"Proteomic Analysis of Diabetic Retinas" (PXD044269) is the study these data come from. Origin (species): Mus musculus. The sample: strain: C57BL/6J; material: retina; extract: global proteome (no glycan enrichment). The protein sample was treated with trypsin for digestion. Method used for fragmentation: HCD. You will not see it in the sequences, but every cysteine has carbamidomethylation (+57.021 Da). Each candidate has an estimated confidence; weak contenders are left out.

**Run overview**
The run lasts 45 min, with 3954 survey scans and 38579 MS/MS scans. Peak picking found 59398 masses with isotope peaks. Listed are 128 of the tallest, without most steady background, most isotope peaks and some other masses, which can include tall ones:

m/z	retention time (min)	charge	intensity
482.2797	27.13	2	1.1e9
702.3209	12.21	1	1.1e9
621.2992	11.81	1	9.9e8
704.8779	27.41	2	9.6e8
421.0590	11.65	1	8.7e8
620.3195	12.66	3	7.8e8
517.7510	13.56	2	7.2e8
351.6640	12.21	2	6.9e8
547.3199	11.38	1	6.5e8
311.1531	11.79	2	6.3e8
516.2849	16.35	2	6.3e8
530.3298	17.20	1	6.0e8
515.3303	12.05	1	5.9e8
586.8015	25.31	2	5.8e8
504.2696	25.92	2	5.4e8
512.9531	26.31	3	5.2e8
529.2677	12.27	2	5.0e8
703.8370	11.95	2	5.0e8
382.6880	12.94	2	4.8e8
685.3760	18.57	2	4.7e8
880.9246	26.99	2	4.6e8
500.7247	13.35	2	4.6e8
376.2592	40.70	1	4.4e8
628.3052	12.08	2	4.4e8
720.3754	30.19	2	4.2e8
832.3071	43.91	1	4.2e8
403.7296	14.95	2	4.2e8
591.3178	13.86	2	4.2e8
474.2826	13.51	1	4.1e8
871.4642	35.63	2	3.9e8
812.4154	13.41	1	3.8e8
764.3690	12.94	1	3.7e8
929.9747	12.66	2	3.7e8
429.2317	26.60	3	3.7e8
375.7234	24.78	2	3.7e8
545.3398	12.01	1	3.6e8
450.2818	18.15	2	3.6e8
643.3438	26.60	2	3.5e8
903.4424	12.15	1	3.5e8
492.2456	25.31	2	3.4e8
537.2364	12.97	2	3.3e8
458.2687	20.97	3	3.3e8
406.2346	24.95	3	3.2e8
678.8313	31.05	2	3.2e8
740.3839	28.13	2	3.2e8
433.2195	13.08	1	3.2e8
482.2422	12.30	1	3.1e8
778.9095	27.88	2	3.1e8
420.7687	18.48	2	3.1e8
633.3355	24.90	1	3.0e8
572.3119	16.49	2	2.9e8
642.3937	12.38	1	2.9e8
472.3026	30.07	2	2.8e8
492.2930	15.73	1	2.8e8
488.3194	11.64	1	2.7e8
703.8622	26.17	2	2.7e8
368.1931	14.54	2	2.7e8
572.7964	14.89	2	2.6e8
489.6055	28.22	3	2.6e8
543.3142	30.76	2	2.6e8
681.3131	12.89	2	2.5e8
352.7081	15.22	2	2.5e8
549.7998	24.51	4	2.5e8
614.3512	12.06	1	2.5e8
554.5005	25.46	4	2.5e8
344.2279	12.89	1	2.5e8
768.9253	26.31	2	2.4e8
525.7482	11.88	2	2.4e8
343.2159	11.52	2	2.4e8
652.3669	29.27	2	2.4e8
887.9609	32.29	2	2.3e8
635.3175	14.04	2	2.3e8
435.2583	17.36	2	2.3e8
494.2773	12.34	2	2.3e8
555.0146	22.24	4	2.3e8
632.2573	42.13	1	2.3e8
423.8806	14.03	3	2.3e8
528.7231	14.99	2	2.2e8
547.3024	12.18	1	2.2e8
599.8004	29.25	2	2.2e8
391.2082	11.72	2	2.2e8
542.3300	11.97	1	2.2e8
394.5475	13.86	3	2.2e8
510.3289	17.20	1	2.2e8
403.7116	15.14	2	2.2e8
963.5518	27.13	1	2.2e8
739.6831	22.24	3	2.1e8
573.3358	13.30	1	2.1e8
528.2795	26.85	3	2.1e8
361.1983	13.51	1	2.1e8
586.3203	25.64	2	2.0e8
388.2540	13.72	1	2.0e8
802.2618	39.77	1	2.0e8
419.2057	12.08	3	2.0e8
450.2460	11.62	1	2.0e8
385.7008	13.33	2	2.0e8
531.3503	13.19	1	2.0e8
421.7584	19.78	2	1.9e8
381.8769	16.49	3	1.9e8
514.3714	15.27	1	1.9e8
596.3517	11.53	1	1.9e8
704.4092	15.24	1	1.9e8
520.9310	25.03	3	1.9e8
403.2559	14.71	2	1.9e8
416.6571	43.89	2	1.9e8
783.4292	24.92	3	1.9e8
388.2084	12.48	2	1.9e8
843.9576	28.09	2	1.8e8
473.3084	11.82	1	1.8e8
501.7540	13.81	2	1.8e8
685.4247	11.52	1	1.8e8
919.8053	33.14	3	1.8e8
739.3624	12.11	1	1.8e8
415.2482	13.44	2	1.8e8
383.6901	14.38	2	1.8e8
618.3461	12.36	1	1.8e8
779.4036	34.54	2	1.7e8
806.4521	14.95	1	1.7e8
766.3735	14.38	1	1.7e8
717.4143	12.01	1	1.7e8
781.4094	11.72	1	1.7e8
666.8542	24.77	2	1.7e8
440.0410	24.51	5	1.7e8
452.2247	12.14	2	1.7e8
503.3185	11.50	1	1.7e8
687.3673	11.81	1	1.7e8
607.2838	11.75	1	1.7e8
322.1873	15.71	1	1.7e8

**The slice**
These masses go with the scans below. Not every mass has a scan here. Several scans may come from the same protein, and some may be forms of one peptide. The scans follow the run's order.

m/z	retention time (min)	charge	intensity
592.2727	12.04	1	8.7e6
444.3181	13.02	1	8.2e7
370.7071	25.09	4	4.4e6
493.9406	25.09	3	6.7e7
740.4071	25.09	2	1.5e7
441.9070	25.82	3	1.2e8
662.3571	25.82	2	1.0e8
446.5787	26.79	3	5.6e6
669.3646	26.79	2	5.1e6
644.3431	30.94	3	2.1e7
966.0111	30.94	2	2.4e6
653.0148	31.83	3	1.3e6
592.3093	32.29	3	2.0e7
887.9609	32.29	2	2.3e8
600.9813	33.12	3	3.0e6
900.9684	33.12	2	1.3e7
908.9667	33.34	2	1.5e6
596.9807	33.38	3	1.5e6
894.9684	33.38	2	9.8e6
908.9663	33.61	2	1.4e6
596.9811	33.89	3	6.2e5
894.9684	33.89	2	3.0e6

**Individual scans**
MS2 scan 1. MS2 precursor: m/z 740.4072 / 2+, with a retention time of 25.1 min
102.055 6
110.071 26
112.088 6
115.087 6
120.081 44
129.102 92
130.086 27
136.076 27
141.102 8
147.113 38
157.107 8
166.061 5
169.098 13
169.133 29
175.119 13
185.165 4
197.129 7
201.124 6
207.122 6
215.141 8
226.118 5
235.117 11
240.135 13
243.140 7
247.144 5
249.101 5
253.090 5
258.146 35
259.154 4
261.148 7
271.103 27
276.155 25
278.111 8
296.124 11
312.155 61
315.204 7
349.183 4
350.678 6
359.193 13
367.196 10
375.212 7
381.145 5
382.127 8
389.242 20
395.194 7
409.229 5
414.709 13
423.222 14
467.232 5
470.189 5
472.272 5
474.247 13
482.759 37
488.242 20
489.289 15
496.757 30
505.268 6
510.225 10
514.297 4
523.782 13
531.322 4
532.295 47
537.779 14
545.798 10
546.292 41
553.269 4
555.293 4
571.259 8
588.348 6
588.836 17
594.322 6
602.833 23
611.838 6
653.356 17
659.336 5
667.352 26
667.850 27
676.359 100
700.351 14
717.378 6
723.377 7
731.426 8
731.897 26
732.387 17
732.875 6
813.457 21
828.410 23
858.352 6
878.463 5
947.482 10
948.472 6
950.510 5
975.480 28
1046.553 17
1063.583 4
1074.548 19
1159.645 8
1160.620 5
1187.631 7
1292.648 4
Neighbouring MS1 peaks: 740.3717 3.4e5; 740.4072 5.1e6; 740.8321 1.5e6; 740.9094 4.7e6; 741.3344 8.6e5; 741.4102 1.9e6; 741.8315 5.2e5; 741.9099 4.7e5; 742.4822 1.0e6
Suggested sequence: RAFRGEQFVLEK
How sure: secure
From: Beta-crystallin B3 (Crybb3, Q9JJU9)
Interpreted peaks:
102.055 → immonium E
112.088 → immonium R-NH3
120.081 → immonium F
129.102 → y1-H2O
130.086 → y1-NH3
147.113 → y1
258.146 → y2-H2O
276.155 → y2
350.678 → b6-NH3^2+
359.193 → b6^2+
375.212 → b3
389.242 → y3
414.709 → b7-NH3^2+
423.222 → b7^2+
488.242 → b8-NH3^2+
496.757 → b8^2+
531.322 → b4
537.779 → b9-NH3^2+
546.292 → b9^2+
594.322 → b10-NH3^2+
602.833 → b10^2+
653.356 → y11-H2O^2+
667.352 → b11^2+
667.850 → b11^2+ isotope
700.351 → b6-NH3
717.378 → b6
731.897 → precursor-NH3^2+
828.410 → b7-NH3
975.480 → b8-NH3
1074.548 → b9-NH3
1187.631 → b10-NH3

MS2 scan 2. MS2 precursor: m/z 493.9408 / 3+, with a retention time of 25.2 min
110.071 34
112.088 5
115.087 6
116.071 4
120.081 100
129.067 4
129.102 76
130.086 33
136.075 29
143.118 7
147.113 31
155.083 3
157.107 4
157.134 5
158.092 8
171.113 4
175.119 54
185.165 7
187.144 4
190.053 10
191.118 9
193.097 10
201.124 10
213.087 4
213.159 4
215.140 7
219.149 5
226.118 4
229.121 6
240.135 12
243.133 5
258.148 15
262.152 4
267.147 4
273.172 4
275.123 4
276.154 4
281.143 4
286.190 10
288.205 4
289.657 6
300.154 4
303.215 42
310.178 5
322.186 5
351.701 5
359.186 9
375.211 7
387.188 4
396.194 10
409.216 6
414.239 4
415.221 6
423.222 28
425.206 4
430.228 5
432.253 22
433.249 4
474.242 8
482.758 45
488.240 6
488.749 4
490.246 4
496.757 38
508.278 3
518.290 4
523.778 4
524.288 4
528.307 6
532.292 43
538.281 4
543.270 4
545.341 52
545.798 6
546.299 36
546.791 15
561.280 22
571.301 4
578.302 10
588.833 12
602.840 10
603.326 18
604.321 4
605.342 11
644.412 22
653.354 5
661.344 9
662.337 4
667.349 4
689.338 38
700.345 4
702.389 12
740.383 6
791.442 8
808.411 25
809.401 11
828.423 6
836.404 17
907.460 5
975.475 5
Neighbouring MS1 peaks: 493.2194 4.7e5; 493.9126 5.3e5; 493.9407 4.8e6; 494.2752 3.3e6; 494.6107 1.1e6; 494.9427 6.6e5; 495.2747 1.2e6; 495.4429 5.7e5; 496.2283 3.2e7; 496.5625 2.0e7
The same neutral mass and time as scan 1, whose b3, b6^2+, b7^2+, b8^2+, b9^2+, b10^2+, b11^2+ and y2 are here too. So it is probably the same peptide, although on its own this scan gives no match.
Suggested sequence: no confident match

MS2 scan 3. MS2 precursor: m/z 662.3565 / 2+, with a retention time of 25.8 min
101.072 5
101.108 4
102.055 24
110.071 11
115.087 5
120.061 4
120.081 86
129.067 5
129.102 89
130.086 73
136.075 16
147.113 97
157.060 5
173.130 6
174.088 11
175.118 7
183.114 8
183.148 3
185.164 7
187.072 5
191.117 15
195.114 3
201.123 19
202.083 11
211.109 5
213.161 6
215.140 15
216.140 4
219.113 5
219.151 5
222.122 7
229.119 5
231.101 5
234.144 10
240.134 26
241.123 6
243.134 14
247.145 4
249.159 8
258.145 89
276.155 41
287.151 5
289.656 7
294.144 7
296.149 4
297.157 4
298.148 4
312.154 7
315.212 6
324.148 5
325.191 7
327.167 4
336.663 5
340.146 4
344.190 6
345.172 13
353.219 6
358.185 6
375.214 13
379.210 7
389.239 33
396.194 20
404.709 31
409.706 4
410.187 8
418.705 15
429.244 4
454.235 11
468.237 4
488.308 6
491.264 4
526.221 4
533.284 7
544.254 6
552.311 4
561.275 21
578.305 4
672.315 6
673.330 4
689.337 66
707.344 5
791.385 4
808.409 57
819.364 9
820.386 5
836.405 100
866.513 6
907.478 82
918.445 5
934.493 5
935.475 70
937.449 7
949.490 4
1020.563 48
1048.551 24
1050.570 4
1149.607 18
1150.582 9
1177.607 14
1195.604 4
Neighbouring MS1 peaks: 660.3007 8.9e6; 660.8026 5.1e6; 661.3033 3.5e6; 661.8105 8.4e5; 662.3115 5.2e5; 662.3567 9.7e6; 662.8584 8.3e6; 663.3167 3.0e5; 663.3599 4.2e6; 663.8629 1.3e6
Relative to scan 1, this peptide measures about 156.10 Da lighter. Recurring here: that scan's y1, y2 and y3. Shifted by that mass, divided by the ion's charge: scan 1's b3 to 219.113 (b2 here), b4 to 375.214 (b3 here), b6 to 561.275 (b5 here), b7^2+ to 345.172 (b6^2+ here), b8^2+ to 418.705 (b7^2+ here).
Suggested sequence: AFRGEQFVLEK
How sure: secure
From: Beta-crystallin B3 (Crybb3, Q9JJU9)
Interpreted peaks:
101.072 → immonium Q
101.108 → immonium K
102.055 → immonium E
120.081 → immonium F
129.102 → y1-H2O
130.086 → y1-NH3
147.113 → y1
185.164 → internal VL-CO
187.072 → internal GE
191.117 → a2
213.161 → internal VL
215.140 → internal LE-CO
219.113 → b2
219.151 → internal FV-CO
243.134 → internal LE
247.145 → internal FV
258.145 → y2-H2O
276.155 → y2
345.172 → b6^2+
358.185 → b3-NH3
375.214 → b3
389.239 → y3
418.705 → b7^2+
468.237 → b8^2+
488.308 → y4
533.284 → a5
544.254 → b5-NH3
561.275 → b5
672.315 → b6-NH3
689.337 → b6
808.409 → a7
836.405 → b7
907.478 → a8
918.445 → b8-NH3
935.475 → b8
949.490 → y8
1020.563 → a9
1048.551 → b9
1149.607 → a10
1177.607 → b10

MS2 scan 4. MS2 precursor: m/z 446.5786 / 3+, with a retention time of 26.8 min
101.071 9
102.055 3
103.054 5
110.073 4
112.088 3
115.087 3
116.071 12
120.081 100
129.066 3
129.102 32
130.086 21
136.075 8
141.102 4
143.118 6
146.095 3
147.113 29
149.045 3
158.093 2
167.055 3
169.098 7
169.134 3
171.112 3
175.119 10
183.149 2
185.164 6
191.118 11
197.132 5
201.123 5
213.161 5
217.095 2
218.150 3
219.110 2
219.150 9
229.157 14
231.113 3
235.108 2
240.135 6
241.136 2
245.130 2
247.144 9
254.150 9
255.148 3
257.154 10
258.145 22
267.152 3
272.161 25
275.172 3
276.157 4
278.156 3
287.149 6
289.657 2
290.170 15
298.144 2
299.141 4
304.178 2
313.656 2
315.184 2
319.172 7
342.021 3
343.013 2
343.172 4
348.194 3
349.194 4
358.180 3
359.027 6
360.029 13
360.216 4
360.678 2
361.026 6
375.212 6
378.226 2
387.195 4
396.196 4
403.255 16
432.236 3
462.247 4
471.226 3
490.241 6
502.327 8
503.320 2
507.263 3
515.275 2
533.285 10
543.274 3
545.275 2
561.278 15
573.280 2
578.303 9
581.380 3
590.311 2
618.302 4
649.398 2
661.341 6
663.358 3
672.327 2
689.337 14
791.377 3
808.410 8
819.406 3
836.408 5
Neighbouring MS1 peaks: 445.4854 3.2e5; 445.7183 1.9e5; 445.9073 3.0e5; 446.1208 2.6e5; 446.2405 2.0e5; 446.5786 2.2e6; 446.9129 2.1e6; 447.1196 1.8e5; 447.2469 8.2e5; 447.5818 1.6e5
Compared with scan 3, this peptide measures about 14.02 Da heavier. Shared peaks include that scan's b2, b3, b5, b6, b7 and y1. Shifted by that mass: scan 3's y2 to 290.170, y3 to 403.255, y4 to 502.327.
Suggested sequence: AFRGEQFVLE(me)K
How sure: probable
From: Beta-crystallin B3 (Crybb3, Q9JJU9)
Interpreted peaks:
101.071 → immonium Q
102.055 → immonium E
112.088 → immonium R-NH3
120.081 → immonium F
129.102 → y1-H2O
130.086 → y1-NH3
147.113 → y1
191.118 → a2
219.110 → b2
272.161 → y2-H2O
290.170 → y2
343.172 → internal RGE
375.212 → b3
403.255 → y3
432.236 → b4
490.241 → internal FRGE
502.327 → y4
533.285 → a5
543.274 → b5-H2O
561.278 → b5
649.398 → y5
661.341 → a6
689.337 → b6
808.410 → a7
836.408 → b7

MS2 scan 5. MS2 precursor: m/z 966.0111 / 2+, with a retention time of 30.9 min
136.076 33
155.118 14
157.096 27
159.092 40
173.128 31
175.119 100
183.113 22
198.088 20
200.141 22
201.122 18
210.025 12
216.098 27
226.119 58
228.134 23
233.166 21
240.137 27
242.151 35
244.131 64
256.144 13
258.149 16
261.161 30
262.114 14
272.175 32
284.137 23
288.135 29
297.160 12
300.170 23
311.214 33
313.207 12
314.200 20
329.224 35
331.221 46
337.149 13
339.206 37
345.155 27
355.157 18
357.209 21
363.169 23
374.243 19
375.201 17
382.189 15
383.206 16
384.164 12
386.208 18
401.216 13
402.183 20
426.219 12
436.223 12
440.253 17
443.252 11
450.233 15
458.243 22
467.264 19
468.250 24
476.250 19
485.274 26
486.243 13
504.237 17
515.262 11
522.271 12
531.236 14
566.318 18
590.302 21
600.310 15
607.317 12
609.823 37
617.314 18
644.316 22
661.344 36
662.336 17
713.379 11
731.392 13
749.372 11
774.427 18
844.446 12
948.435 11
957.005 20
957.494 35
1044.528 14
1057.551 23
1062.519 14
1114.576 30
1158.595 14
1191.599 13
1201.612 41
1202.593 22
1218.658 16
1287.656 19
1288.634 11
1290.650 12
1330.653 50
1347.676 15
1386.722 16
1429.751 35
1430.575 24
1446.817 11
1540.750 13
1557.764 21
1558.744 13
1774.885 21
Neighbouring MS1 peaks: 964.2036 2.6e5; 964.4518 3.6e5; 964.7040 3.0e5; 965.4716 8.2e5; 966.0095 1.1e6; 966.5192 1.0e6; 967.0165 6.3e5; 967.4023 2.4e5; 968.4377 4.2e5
Suggested sequence: VGSIQVESGPWLAFERR
How sure: secure
From: Beta-crystallin B3 (Crybb3, Q9JJU9)
Interpreted peaks:
157.096 → b2
159.092 → immonium W
173.128 → internal SI-CO
175.119 → y1
183.113 → internal SI-H2O
200.141 → internal QV-CO
201.122 → internal SI
226.119 → b3-H2O
228.134 → internal QV
242.151 → internal IQ
244.131 → b3
256.144 → internal PW-CO
272.175 → internal WL-CO
284.137 → internal PW
300.170 → internal WL
313.207 → y2-H2O
331.221 → y2
339.206 → b4-H2O
357.209 → b4
467.264 → b5-H2O
468.250 → b5-NH3
485.274 → b5
566.318 → y9^2+
590.302 → y4-NH3
609.823 → y10^2+
661.344 → y5-NH3
713.379 → b7
774.427 → y6-NH3
844.446 → y14^2+
957.005 → precursor-H2O^2+
957.494 → precursor-NH3^2+
1057.551 → y8-NH3
1114.576 → y9-NH3
1201.612 → y10-NH3
1218.658 → y10
1330.653 → y11-NH3
1347.676 → y11
1429.751 → y12-NH3
1557.764 → y13-NH3

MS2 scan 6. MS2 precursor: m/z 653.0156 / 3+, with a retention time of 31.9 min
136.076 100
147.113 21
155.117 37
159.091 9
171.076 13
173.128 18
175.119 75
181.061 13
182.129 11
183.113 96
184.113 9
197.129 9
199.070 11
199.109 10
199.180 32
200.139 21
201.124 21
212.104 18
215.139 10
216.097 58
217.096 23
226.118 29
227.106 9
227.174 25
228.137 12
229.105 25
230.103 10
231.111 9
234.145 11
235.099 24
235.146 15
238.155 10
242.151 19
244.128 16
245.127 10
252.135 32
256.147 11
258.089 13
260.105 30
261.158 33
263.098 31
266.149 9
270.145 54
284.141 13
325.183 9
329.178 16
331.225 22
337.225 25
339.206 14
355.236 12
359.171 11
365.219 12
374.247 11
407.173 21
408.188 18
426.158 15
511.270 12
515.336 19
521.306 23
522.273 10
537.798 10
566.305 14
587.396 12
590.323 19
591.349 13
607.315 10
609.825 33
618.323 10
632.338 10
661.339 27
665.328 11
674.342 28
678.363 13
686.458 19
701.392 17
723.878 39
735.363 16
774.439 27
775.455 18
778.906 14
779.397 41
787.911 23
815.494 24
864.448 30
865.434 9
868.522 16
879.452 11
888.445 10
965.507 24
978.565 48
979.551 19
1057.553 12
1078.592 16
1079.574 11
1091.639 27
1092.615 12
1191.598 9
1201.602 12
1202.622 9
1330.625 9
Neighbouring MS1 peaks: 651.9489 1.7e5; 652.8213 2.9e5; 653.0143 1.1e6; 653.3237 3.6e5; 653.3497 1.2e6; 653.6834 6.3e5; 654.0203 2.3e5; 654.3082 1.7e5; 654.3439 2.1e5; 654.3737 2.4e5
Compared with scan 5, the neutral mass is about 26.02 Da heavier. Shared peaks include that scan's y1, y2, y9^2+ and y10^2+. Moved by the same mass: that scan's b2 to 183.113, b3 to 270.145.
Suggested sequence: (+26)-VGSIQVESGPWLAFERR
How sure: probable
From: Beta-crystallin B3 (Crybb3, Q9JJU9)
Interpreted peaks:
155.117 → a2
159.091 → immonium W
175.119 → y1
183.113 → b2
242.151 → a3
252.135 → b3-H2O
270.145 → b3
331.225 → y2
365.219 → b4-H2O
537.798 → y8^2+
566.305 → y9^2+
609.825 → y10^2+
661.339 → y5-NH3
665.328 → y11-H2O^2+
674.342 → y11^2+
678.363 → y5
723.878 → y12^2+
774.439 → y6-NH3
778.906 → y13-H2O^2+
779.397 → y13-NH3^2+
787.911 → y13^2+
865.434 → b9-H2O
879.452 → y15-NH3^2+
1057.553 → y8-NH3
1201.602 → y10-NH3

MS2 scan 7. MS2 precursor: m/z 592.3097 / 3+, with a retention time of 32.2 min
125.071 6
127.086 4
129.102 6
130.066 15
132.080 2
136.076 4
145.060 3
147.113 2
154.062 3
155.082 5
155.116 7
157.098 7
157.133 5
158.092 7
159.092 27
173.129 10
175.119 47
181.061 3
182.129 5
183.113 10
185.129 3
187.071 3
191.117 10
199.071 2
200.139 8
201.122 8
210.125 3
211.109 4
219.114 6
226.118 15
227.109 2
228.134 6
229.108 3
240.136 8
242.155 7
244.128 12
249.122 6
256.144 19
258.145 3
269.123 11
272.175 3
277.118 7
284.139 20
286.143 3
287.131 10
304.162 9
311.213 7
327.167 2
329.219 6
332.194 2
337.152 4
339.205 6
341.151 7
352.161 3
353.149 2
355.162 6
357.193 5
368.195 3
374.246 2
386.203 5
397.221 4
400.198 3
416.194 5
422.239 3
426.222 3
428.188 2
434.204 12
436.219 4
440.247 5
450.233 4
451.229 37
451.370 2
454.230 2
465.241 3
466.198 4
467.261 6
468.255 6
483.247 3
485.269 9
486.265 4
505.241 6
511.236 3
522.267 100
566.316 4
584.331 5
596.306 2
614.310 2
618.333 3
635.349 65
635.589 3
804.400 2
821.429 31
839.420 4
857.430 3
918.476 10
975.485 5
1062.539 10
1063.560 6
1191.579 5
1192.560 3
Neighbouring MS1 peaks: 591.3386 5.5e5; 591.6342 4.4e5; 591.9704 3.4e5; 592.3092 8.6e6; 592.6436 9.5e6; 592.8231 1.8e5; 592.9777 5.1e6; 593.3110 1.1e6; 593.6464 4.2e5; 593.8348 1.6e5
Relative to scan 5, this peptide measures about 156.10 Da lighter. The peaks in common include that scan's b2, b3, b5 and y1. Moved by the same mass: that scan's y10 to 1062.539 (y9 here), y11 to 1191.579 (y10 here).
Suggested sequence: VGSIQVESGPWLAFER
How sure: secure
From: Beta-crystallin B3 (Crybb3, Q9JJU9)
Interpreted peaks:
127.086 → internal GP-CO
129.102 → a2
145.060 → internal GS
155.082 → internal GP
157.098 → b2
157.133 → internal LA-CO
158.092 → y1-NH3
159.092 → immonium W
173.129 → internal SI-CO
175.119 → y1
183.113 → internal SI-H2O
185.129 → internal LA
191.117 → internal AF-CO
200.139 → internal QV-CO
201.122 → internal SI
219.114 → internal AF
226.118 → y3^2+
228.134 → internal QV
240.136 → internal GSI-H2O
244.128 → b3
249.122 → internal FE-CO
256.144 → internal PW-CO
258.145 → internal GSI
277.118 → internal FE
284.139 → internal PW
287.131 → y2-NH3
304.162 → y2
332.194 → internal LAF
339.205 → b4-H2O
386.203 → internal GSIQ
397.221 → internal PWL
428.188 → internal SGPW
434.204 → y3-NH3
451.229 → y3
467.261 → b5-H2O
485.269 → b5
505.241 → y4-NH3
522.267 → y4
584.331 → b6
618.333 → y5-NH3
635.349 → y5
804.400 → y6-NH3
821.429 → y6
839.420 → b9-H2O
857.430 → b9
918.476 → y7
975.485 → y8
1062.539 → y9
1191.579 → y10

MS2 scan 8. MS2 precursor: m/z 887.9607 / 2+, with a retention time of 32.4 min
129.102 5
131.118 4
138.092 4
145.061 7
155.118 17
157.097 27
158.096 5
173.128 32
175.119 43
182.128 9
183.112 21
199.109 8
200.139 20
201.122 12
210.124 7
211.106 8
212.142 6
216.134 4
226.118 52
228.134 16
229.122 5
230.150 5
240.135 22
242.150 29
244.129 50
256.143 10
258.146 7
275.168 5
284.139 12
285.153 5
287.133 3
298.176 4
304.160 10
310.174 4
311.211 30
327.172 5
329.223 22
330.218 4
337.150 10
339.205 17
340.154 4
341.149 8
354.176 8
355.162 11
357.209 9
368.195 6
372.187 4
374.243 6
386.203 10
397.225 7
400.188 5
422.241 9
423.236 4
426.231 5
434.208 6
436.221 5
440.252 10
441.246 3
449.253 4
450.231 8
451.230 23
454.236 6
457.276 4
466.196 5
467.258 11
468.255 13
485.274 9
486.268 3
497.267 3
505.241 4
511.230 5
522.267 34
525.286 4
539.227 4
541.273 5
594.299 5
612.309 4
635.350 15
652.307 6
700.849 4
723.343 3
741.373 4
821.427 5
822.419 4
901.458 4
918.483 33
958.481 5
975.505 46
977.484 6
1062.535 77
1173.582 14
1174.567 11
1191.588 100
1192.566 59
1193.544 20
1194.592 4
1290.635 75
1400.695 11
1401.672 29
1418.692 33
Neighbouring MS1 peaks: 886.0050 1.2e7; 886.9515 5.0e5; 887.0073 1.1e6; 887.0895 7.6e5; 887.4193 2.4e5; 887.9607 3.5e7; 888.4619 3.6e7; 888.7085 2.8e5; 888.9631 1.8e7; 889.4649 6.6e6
The same neutral mass as scan 7, at another charge and at about the same time. Recurring here: that scan's y3, y4, y5, y6, y7, y8, y9 and y10.
Suggested sequence: VGSIQVESGPWLAFER
How sure: secure
From: Beta-crystallin B3 (Crybb3, Q9JJU9)
Interpreted peaks:
129.102 → a2
145.061 → internal GS
157.097 → b2
173.128 → internal SI-CO
175.119 → y1
183.112 → internal SI-H2O
200.139 → internal QV-CO
201.122 → internal SI
216.134 → a3
226.118 → b3-H2O
228.134 → internal QV
240.135 → internal GSI-H2O
242.150 → internal IQ
244.129 → b3
256.143 → internal PW-CO
258.146 → internal GSI
284.139 → internal PW
287.133 → y2-NH3
304.160 → y2
339.205 → b4-H2O
357.209 → b4
386.203 → internal GSIQ
397.225 → internal PWL
434.208 → y3-NH3
451.230 → y3
457.276 → a5
467.258 → b5-H2O
485.274 → b5
505.241 → y4-NH3
522.267 → y4
635.350 → y5
700.849 → y12-H2O^2+
821.427 → y6
901.458 → y7-NH3
918.483 → y7
958.481 → y8-NH3
975.505 → y8
1062.535 → y9
1191.588 → y10
1290.635 → y11
1400.695 → y12-H2O
1401.672 → y12-NH3
1418.692 → y12

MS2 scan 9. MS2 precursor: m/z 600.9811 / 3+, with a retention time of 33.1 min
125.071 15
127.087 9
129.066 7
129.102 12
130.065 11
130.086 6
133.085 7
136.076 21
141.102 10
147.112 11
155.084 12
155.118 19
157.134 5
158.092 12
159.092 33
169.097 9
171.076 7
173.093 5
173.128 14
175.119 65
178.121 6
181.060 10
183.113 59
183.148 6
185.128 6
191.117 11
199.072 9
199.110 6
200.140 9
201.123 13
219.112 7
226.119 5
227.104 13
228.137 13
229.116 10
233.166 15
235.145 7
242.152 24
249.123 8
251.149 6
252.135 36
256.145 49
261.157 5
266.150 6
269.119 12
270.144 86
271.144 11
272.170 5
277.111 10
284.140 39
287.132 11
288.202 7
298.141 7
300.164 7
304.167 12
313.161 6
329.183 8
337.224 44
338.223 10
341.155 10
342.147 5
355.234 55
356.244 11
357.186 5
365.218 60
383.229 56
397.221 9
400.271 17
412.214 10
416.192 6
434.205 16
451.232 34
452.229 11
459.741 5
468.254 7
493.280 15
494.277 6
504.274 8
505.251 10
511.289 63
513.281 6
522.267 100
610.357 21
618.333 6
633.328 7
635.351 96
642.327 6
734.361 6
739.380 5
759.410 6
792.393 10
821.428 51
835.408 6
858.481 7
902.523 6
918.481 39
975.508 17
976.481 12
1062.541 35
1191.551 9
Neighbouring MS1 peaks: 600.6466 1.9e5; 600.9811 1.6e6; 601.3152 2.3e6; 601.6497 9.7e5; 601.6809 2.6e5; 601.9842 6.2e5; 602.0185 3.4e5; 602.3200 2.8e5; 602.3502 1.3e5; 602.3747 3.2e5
Compared with scan 7, the neutral mass is about 26.01 Da heavier. Recurring here: scan 7's y3, y3^2+, y4, y5, y6, y7, y8 and y9. Shifted by that mass: that scan's b2 to 183.113, b3 to 270.144, b5 to 511.289, b6 to 610.357.
Suggested sequence: (+26)-VGSIQVESGPWLAFER
How sure: probable
From: Beta-crystallin B3 (Crybb3, Q9JJU9)
Interpreted peaks:
155.118 → a2
157.134 → internal LA-CO
158.092 → y1-NH3
159.092 → immonium W
173.128 → internal SI-CO
175.119 → y1
183.113 → b2
185.128 → internal LA
191.117 → internal AF-CO
201.123 → internal SI
219.112 → internal AF
226.119 → y3^2+
229.116 → internal VE
242.152 → a3
252.135 → b3-H2O
256.145 → internal PW-CO
270.144 → b3
284.140 → internal PW
287.132 → y2-NH3
304.167 → y2
329.183 → internal SIQ
355.234 → a4
365.218 → b4-H2O
383.229 → b4
397.221 → internal PWL
434.205 → y3-NH3
451.232 → y3
459.741 → y7^2+
493.280 → b5-H2O
511.289 → b5
522.267 → y4
610.357 → b6
618.333 → y5-NH3
635.351 → y5
821.428 → y6
918.481 → y7
975.508 → y8
1062.541 → y9

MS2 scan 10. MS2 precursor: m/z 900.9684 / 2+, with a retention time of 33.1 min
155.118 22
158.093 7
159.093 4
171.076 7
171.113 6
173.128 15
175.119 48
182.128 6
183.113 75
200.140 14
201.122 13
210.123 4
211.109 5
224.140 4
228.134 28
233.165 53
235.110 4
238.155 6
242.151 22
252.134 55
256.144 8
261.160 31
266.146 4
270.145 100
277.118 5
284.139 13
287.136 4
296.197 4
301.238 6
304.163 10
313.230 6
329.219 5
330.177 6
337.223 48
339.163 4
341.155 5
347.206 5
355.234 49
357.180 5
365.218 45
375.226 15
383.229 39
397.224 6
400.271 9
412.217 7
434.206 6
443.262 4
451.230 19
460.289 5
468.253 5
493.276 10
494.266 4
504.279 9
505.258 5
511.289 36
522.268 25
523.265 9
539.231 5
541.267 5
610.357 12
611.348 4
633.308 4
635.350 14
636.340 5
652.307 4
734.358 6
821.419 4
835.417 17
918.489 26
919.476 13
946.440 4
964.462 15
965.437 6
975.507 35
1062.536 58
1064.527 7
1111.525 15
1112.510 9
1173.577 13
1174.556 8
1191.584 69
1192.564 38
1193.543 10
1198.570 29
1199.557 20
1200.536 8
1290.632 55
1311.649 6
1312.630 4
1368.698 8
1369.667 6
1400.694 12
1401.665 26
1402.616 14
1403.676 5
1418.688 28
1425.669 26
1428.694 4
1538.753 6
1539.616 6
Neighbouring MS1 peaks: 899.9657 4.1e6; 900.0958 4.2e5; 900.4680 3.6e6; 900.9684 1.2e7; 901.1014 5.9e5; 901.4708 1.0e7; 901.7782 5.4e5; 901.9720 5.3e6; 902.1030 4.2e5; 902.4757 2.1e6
Same neutral mass as scan 9, at another charge and at about the same time. Shared peaks include that scan's y2, y3, y4, y5, y6, y7, y8 and y9.
Suggested sequence: (+26)-VGSIQVESGPWLAFER
How sure: probable
From: Beta-crystallin B3 (Crybb3, Q9JJU9)
Interpreted peaks:
155.118 → a2
158.093 → y1-NH3
159.093 → immonium W
173.128 → internal SI-CO
175.119 → y1
183.113 → b2
200.140 → internal QV-CO
201.122 → internal SI
228.134 → internal QV
242.151 → a3
252.134 → b3-H2O
256.144 → internal PW-CO
270.145 → b3
277.118 → internal FE
284.139 → internal PW
287.136 → y2-NH3
304.163 → y2
339.163 → internal QVE-H2O
355.234 → a4
357.180 → internal QVE
365.218 → b4-H2O
383.229 → b4
397.224 → internal PWL
434.206 → y3-NH3
451.230 → y3
493.276 → b5-H2O
494.266 → b5-NH3
511.289 → b5
522.268 → y4
523.265 → y9-NH3^2+
610.357 → b6
635.350 → y5
821.419 → y6
918.489 → y7
975.507 → y8
1062.536 → y9
1173.577 → y10-H2O
1174.556 → y10-NH3
1191.584 → y10
1290.632 → y11
1400.694 → y12-H2O
1401.665 → y12-NH3
1418.688 → y12

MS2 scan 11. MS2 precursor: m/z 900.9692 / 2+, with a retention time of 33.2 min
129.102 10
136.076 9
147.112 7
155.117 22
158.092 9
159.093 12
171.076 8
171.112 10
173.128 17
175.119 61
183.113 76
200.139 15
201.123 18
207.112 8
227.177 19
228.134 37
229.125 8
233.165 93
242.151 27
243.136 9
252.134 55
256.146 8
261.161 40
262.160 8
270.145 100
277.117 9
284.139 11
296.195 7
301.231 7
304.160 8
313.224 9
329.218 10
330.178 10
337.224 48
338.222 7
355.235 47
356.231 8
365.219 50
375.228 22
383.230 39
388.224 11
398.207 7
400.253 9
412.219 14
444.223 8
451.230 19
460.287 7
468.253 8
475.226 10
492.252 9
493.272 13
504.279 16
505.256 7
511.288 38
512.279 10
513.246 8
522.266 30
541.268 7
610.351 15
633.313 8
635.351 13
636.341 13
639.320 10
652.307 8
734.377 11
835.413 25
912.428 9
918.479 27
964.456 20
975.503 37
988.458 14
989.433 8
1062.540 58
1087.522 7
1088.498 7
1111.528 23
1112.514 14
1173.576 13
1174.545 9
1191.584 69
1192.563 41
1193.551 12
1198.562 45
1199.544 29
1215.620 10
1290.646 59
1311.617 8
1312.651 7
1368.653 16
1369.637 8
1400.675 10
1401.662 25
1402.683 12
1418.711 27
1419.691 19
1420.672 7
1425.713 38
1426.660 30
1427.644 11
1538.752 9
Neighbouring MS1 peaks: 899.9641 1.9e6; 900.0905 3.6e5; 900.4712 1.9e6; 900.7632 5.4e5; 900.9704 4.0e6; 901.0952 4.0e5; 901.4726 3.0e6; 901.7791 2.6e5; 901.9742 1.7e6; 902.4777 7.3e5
Same precursor as scan 10 and at about the same time. Recurring here: that scan's y4, y5, y7, y8, y9, y10, y11 and y12.
Suggested sequence: (+26)-VGSIQVESGPWLAFER
How sure: probable
From: Beta-crystallin B3 (Crybb3, Q9JJU9)
Interpreted peaks:
155.117 → a2
158.092 → y1-NH3
159.093 → immonium W
173.128 → internal SI-CO
175.119 → y1
183.113 → b2
200.139 → internal QV-CO
201.123 → internal SI
228.134 → internal QV
242.151 → a3
252.134 → b3-H2O
256.146 → internal PW-CO
270.145 → b3
277.117 → internal FE
284.139 → internal PW
304.160 → y2
355.235 → a4
365.219 → b4-H2O
383.230 → b4
451.230 → y3
493.272 → b5-H2O
511.288 → b5
522.266 → y4
610.351 → b6
635.351 → y5
918.479 → y7
975.503 → y8
1062.540 → y9
1173.576 → y10-H2O
1174.545 → y10-NH3
1191.584 → y10
1290.646 → y11
1401.662 → y12-NH3
1418.711 → y12

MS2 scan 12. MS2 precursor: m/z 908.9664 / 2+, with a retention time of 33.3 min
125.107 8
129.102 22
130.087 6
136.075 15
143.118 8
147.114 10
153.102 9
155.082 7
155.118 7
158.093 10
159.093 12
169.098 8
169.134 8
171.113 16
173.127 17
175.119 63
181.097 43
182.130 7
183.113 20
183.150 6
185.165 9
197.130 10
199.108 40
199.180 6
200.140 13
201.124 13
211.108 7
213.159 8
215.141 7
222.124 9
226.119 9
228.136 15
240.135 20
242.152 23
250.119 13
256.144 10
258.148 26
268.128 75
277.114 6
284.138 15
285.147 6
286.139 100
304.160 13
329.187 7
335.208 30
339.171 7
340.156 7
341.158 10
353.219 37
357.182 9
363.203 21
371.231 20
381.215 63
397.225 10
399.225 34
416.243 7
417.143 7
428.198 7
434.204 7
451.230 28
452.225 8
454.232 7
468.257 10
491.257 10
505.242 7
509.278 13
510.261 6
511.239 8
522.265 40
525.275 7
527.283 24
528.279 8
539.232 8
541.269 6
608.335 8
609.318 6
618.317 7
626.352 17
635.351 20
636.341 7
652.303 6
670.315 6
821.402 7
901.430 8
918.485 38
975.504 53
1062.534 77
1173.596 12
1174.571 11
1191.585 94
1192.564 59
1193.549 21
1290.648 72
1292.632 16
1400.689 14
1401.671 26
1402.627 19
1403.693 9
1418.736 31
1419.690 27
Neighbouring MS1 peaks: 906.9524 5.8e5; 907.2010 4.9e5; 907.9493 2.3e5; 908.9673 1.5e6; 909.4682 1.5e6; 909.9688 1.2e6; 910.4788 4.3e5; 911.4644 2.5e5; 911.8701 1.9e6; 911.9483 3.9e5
Compared with scan 7, the neutral mass is about 42.01 Da heavier. Shared peaks include scan 7's y2, y3, y4, y5, y7, y8, y9 and y10. Moved by the same mass: scan 7's b2 to 199.108, b3 to 286.139, b5 to 527.283, b6 to 626.352.
Suggested sequence: (ac)-VGSIQVESGPWLAFER
How sure: favoured
From: Beta-crystallin B3 (Crybb3, Q9JJU9), if the peptide is right
Interpreted peaks:
155.082 → internal GP
158.093 → y1-NH3
159.093 → immonium W
171.113 → a2
173.127 → internal SI-CO
175.119 → y1
181.097 → b2-H2O
183.113 → internal SI-H2O
199.108 → b2
200.140 → internal QV-CO
201.124 → internal SI
228.136 → internal QV
242.152 → internal IQ
256.144 → internal PW-CO
258.148 → a3
268.128 → b3-H2O
284.138 → internal PW
286.139 → b3
304.160 → y2
341.158 → internal GPW
371.231 → a4
381.215 → b4-H2O
397.225 → internal PWL
399.225 → b4
434.204 → y3-NH3
451.230 → y3
468.257 → internal PWLA
505.242 → y4-NH3
509.278 → b5-H2O
510.261 → b5-NH3
522.265 → y4
527.283 → b5
608.335 → b6-H2O
609.318 → b6-NH3
618.317 → y5-NH3
626.352 → b6
635.351 → y5
918.485 → y7
975.504 → y8
1062.534 → y9
1191.585 → y10
1290.648 → y11
1400.689 → y12-H2O
1401.671 → y12-NH3

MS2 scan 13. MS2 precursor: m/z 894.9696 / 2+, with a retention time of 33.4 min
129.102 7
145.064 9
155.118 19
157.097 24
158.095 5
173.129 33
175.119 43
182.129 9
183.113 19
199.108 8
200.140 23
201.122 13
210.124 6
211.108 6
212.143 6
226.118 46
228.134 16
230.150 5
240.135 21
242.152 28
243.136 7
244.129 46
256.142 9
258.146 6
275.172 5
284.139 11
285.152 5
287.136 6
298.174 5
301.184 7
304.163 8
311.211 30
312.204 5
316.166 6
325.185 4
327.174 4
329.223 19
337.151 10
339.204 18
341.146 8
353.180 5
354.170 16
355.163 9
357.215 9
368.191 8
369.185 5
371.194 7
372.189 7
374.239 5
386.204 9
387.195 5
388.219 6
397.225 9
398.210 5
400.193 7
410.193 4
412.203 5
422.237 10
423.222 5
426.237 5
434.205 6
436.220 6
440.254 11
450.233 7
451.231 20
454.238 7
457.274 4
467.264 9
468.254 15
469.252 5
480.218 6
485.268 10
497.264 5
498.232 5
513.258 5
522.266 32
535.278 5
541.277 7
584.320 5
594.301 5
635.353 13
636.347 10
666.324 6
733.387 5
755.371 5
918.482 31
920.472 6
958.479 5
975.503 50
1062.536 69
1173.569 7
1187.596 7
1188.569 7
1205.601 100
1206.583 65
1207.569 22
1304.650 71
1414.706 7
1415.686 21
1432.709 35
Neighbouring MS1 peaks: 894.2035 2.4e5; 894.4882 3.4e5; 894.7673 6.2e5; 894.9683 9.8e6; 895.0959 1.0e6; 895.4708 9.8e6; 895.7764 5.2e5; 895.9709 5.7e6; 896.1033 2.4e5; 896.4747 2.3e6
Against scan 7, the neutral mass is about 14.02 Da heavier. Shared peaks include scan 7's y1, y2, y3, y4, y5, y7, y8 and y9. Moved by the same mass: that scan's y10 to 1205.601.
Suggested sequence: VGSIQVE(me)SGPWLAFER
How sure: probable
From: Beta-crystallin B3 (Crybb3, Q9JJU9)
Interpreted peaks:
129.102 → a2
157.097 → b2
158.095 → y1-NH3
173.129 → internal SI-CO
175.119 → y1
183.113 → internal SI-H2O
200.140 → internal QV-CO
201.122 → internal SI
226.118 → b3-H2O
228.134 → internal QV
240.135 → internal GSI-H2O
242.152 → internal IQ
243.136 → internal VE(me)
244.129 → b3
258.146 → internal GSI
284.139 → internal PW
287.136 → y2-NH3
304.163 → y2
339.204 → b4-H2O
353.180 → internal QVE(me)-H2O
357.215 → b4
371.194 → internal QVE(me)
386.204 → internal GSIQ
397.225 → internal PWL
434.205 → y3-NH3
451.231 → y3
457.274 → a5
467.264 → b5-H2O
485.268 → b5
522.266 → y4
594.301 → y10-H2O^2+
635.353 → y5
918.482 → y7
958.479 → y8-NH3
975.503 → y8
1062.536 → y9
1187.596 → y10-H2O
1188.569 → y10-NH3
1205.601 → y10
1304.650 → y11
1414.706 → y12-H2O
1415.686 → y12-NH3
1432.709 → y12

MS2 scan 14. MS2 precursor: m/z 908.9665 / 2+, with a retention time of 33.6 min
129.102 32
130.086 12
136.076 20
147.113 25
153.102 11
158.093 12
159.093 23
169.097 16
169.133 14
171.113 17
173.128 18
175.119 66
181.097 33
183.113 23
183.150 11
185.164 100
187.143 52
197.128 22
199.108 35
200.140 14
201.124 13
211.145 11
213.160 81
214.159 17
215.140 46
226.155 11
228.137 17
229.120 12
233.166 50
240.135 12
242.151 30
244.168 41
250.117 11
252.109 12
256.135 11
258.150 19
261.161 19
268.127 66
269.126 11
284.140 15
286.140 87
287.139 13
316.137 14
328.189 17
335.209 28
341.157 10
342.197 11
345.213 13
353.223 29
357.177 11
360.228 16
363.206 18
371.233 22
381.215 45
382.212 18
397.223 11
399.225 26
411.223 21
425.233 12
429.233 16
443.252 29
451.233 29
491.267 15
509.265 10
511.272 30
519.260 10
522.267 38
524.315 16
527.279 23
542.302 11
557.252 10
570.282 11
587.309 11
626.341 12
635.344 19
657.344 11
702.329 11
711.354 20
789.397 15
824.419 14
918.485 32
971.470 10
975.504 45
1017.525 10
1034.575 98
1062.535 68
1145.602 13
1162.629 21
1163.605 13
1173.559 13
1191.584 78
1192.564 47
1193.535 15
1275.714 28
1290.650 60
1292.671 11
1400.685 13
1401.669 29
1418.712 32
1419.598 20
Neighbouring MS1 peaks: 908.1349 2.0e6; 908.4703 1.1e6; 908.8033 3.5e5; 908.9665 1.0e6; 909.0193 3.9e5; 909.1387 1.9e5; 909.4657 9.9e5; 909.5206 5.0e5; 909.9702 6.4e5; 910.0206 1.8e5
Compared with scan 7, the neutral mass is about 42.01 Da heavier. Shared peaks include that scan's y1, y3, y4, y5, y7, y8, y9 and y10. Shifted by that mass: scan 7's b2 to 199.108, b3 to 286.140, b5 to 527.279.
Suggested sequence: (ac)-VGSIQVESGPWLAFER
How sure: probable
From: Beta-crystallin B3 (Crybb3, Q9JJU9)
Interpreted peaks:
158.093 → y1-NH3
159.093 → immonium W
171.113 → a2
175.119 → y1
181.097 → b2-H2O
199.108 → b2
268.127 → b3-H2O
286.140 → b3
287.139 → y2-NH3
357.177 → internal QVE
381.215 → b4-H2O
397.223 → internal PWL
399.225 → b4
451.233 → y3
509.265 → b5-H2O
522.267 → y4
527.279 → b5
635.344 → y5
824.419 → b8-H2O
918.485 → y7
975.504 → y8
1062.535 → y9
1173.559 → y10-H2O
1191.584 → y10
1290.650 → y11
1400.685 → y12-H2O
1401.669 → y12-NH3
1418.712 → y12

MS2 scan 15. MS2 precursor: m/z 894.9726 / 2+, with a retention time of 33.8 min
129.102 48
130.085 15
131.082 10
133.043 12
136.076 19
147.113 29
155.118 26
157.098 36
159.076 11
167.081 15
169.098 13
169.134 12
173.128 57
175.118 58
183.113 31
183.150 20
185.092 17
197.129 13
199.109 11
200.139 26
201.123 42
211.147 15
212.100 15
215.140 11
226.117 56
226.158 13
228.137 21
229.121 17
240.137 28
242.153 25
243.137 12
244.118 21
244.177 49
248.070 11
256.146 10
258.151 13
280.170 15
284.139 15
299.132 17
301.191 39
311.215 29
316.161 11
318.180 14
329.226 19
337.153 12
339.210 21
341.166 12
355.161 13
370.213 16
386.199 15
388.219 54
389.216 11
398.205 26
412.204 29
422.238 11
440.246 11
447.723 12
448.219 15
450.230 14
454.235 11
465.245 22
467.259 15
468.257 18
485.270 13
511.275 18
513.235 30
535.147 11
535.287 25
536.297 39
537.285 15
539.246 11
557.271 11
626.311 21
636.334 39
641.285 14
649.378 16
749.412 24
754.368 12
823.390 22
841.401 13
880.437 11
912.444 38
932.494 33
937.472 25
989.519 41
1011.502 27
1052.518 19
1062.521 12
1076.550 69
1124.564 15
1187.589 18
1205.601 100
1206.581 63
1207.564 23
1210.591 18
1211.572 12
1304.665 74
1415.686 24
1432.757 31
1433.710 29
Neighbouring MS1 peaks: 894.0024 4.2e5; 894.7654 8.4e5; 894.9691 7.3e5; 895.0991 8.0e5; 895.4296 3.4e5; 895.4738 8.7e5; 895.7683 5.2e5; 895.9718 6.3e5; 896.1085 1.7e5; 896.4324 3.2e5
The same precursor as scan 13 and at about the same time. A modification may sit on another residue here, which would move the fragments between the two sites. Recurring here: scan 13's b2, b5, y1, y10 and y11.
Suggested sequence: VGSIQVESGPWLAFE(me)R
How sure: probable
From: Beta-crystallin B3 (Crybb3, Q9JJU9)
Interpreted peaks:
129.102 → a2
157.098 → b2
175.118 → y1
226.117 → b3-H2O
318.180 → y2
448.219 → y3-NH3
465.245 → y3
467.259 → b5-H2O
468.257 → internal PWLA
485.270 → b5
649.378 → y5
932.494 → y7
937.472 → b10-NH3
989.519 → y8
1076.550 → y9
1187.589 → y10-H2O
1205.601 → y10
1304.665 → y11
1415.686 → y12-NH3

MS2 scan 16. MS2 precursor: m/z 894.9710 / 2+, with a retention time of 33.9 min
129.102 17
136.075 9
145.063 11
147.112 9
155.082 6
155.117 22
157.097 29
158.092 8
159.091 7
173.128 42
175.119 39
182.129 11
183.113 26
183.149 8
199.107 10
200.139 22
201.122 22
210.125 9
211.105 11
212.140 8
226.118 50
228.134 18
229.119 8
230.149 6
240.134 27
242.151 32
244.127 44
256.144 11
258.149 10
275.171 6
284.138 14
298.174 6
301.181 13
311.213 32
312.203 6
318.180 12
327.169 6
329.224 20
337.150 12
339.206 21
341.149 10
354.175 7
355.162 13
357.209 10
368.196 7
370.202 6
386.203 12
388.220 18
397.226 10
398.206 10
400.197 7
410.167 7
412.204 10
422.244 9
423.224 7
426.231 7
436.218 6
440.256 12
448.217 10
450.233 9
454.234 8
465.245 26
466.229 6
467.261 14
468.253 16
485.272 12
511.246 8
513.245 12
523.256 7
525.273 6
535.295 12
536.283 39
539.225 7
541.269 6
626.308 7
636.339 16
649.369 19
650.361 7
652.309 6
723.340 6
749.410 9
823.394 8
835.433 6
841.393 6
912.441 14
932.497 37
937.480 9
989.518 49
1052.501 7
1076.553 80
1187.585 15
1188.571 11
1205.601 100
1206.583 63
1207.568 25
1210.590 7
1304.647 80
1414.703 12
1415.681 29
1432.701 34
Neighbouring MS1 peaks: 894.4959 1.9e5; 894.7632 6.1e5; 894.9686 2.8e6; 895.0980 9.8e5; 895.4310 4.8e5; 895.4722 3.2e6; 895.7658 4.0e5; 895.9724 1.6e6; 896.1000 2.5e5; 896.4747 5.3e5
Same precursor as scan 13. A modification may sit on another residue here, which would move the fragments between the two sites. The peaks in common include scan 13's b2, b3, b4, b5, y1, y10, y11 and y12.
Suggested sequence: VGSIQVESGPWLAFE(me)R
How sure: probable
From: Beta-crystallin B3 (Crybb3, Q9JJU9)
Interpreted peaks:
129.102 → a2
155.082 → internal GP
157.097 → b2
158.092 → y1-NH3
159.091 → immonium W
173.128 → internal SI-CO
175.119 → y1
183.113 → internal SI-H2O
200.139 → internal QV-CO
201.122 → internal SI
226.118 → b3-H2O
228.134 → internal QV
229.119 → internal VE
242.151 → internal IQ
244.127 → b3
256.144 → internal PW-CO
284.138 → internal PW
318.180 → y2
339.206 → b4-H2O
357.209 → b4
386.203 → internal GSIQ
397.226 → internal PWL
448.217 → y3-NH3
465.245 → y3
467.261 → b5-H2O
468.253 → b5-NH3
485.272 → b5
536.283 → y4
649.369 → y5
835.433 → y6
932.497 → y7
937.480 → b10-NH3
989.518 → y8
1076.553 → y9
1187.585 → y10-H2O
1188.571 → y10-NH3
1205.601 → y10
1304.647 → y11
1414.703 → y12-H2O
1415.681 → y12-NH3
1432.701 → y12

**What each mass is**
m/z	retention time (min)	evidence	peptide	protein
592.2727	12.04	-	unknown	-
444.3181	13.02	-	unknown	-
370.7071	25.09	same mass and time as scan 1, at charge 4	RAFRGEQFVLEK	Crybb3
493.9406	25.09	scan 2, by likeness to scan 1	RAFRGEQFVLEK	Crybb3
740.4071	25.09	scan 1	RAFRGEQFVLEK	Crybb3
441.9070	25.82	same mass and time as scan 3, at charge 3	AFRGEQFVLEK	Crybb3
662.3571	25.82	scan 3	AFRGEQFVLEK	Crybb3
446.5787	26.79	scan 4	AFRGEQFVLE(me)K	Crybb3
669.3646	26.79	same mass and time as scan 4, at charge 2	AFRGEQFVLE(me)K	Crybb3
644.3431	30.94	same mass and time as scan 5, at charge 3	VGSIQVESGPWLAFERR	Crybb3
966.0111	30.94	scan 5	VGSIQVESGPWLAFERR	Crybb3
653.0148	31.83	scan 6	(+26)-VGSIQVESGPWLAFERR	Crybb3
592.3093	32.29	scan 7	VGSIQVESGPWLAFER	Crybb3
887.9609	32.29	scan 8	VGSIQVESGPWLAFER	Crybb3
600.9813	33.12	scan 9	(+26)-VGSIQVESGPWLAFER	Crybb3
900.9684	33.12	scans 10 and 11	(+26)-VGSIQVESGPWLAFER	Crybb3
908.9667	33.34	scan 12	(ac)-VGSIQVESGPWLAFER (uncertain)	Crybb3, if the peptide is right
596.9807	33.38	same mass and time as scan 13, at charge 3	VGSIQVE(me)SGPWLAFER	Crybb3
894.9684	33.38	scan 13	VGSIQVE(me)SGPWLAFER	Crybb3
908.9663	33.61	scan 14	(ac)-VGSIQVESGPWLAFER	Crybb3
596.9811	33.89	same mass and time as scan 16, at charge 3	VGSIQVESGPWLAFE(me)R	Crybb3
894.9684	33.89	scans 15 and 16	VGSIQVESGPWLAFE(me)R	Crybb3

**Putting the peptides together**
- Scans 1, 3, 4, 5, 6, 7, 8, 9, 10, 11, 13, 14, 15 and 16: 4 peptides of Beta-crystallin B3 (Crybb3, Q9JJU9). These scans cover residues 56-83 of its 211 residues. Scan 12 may belong here too.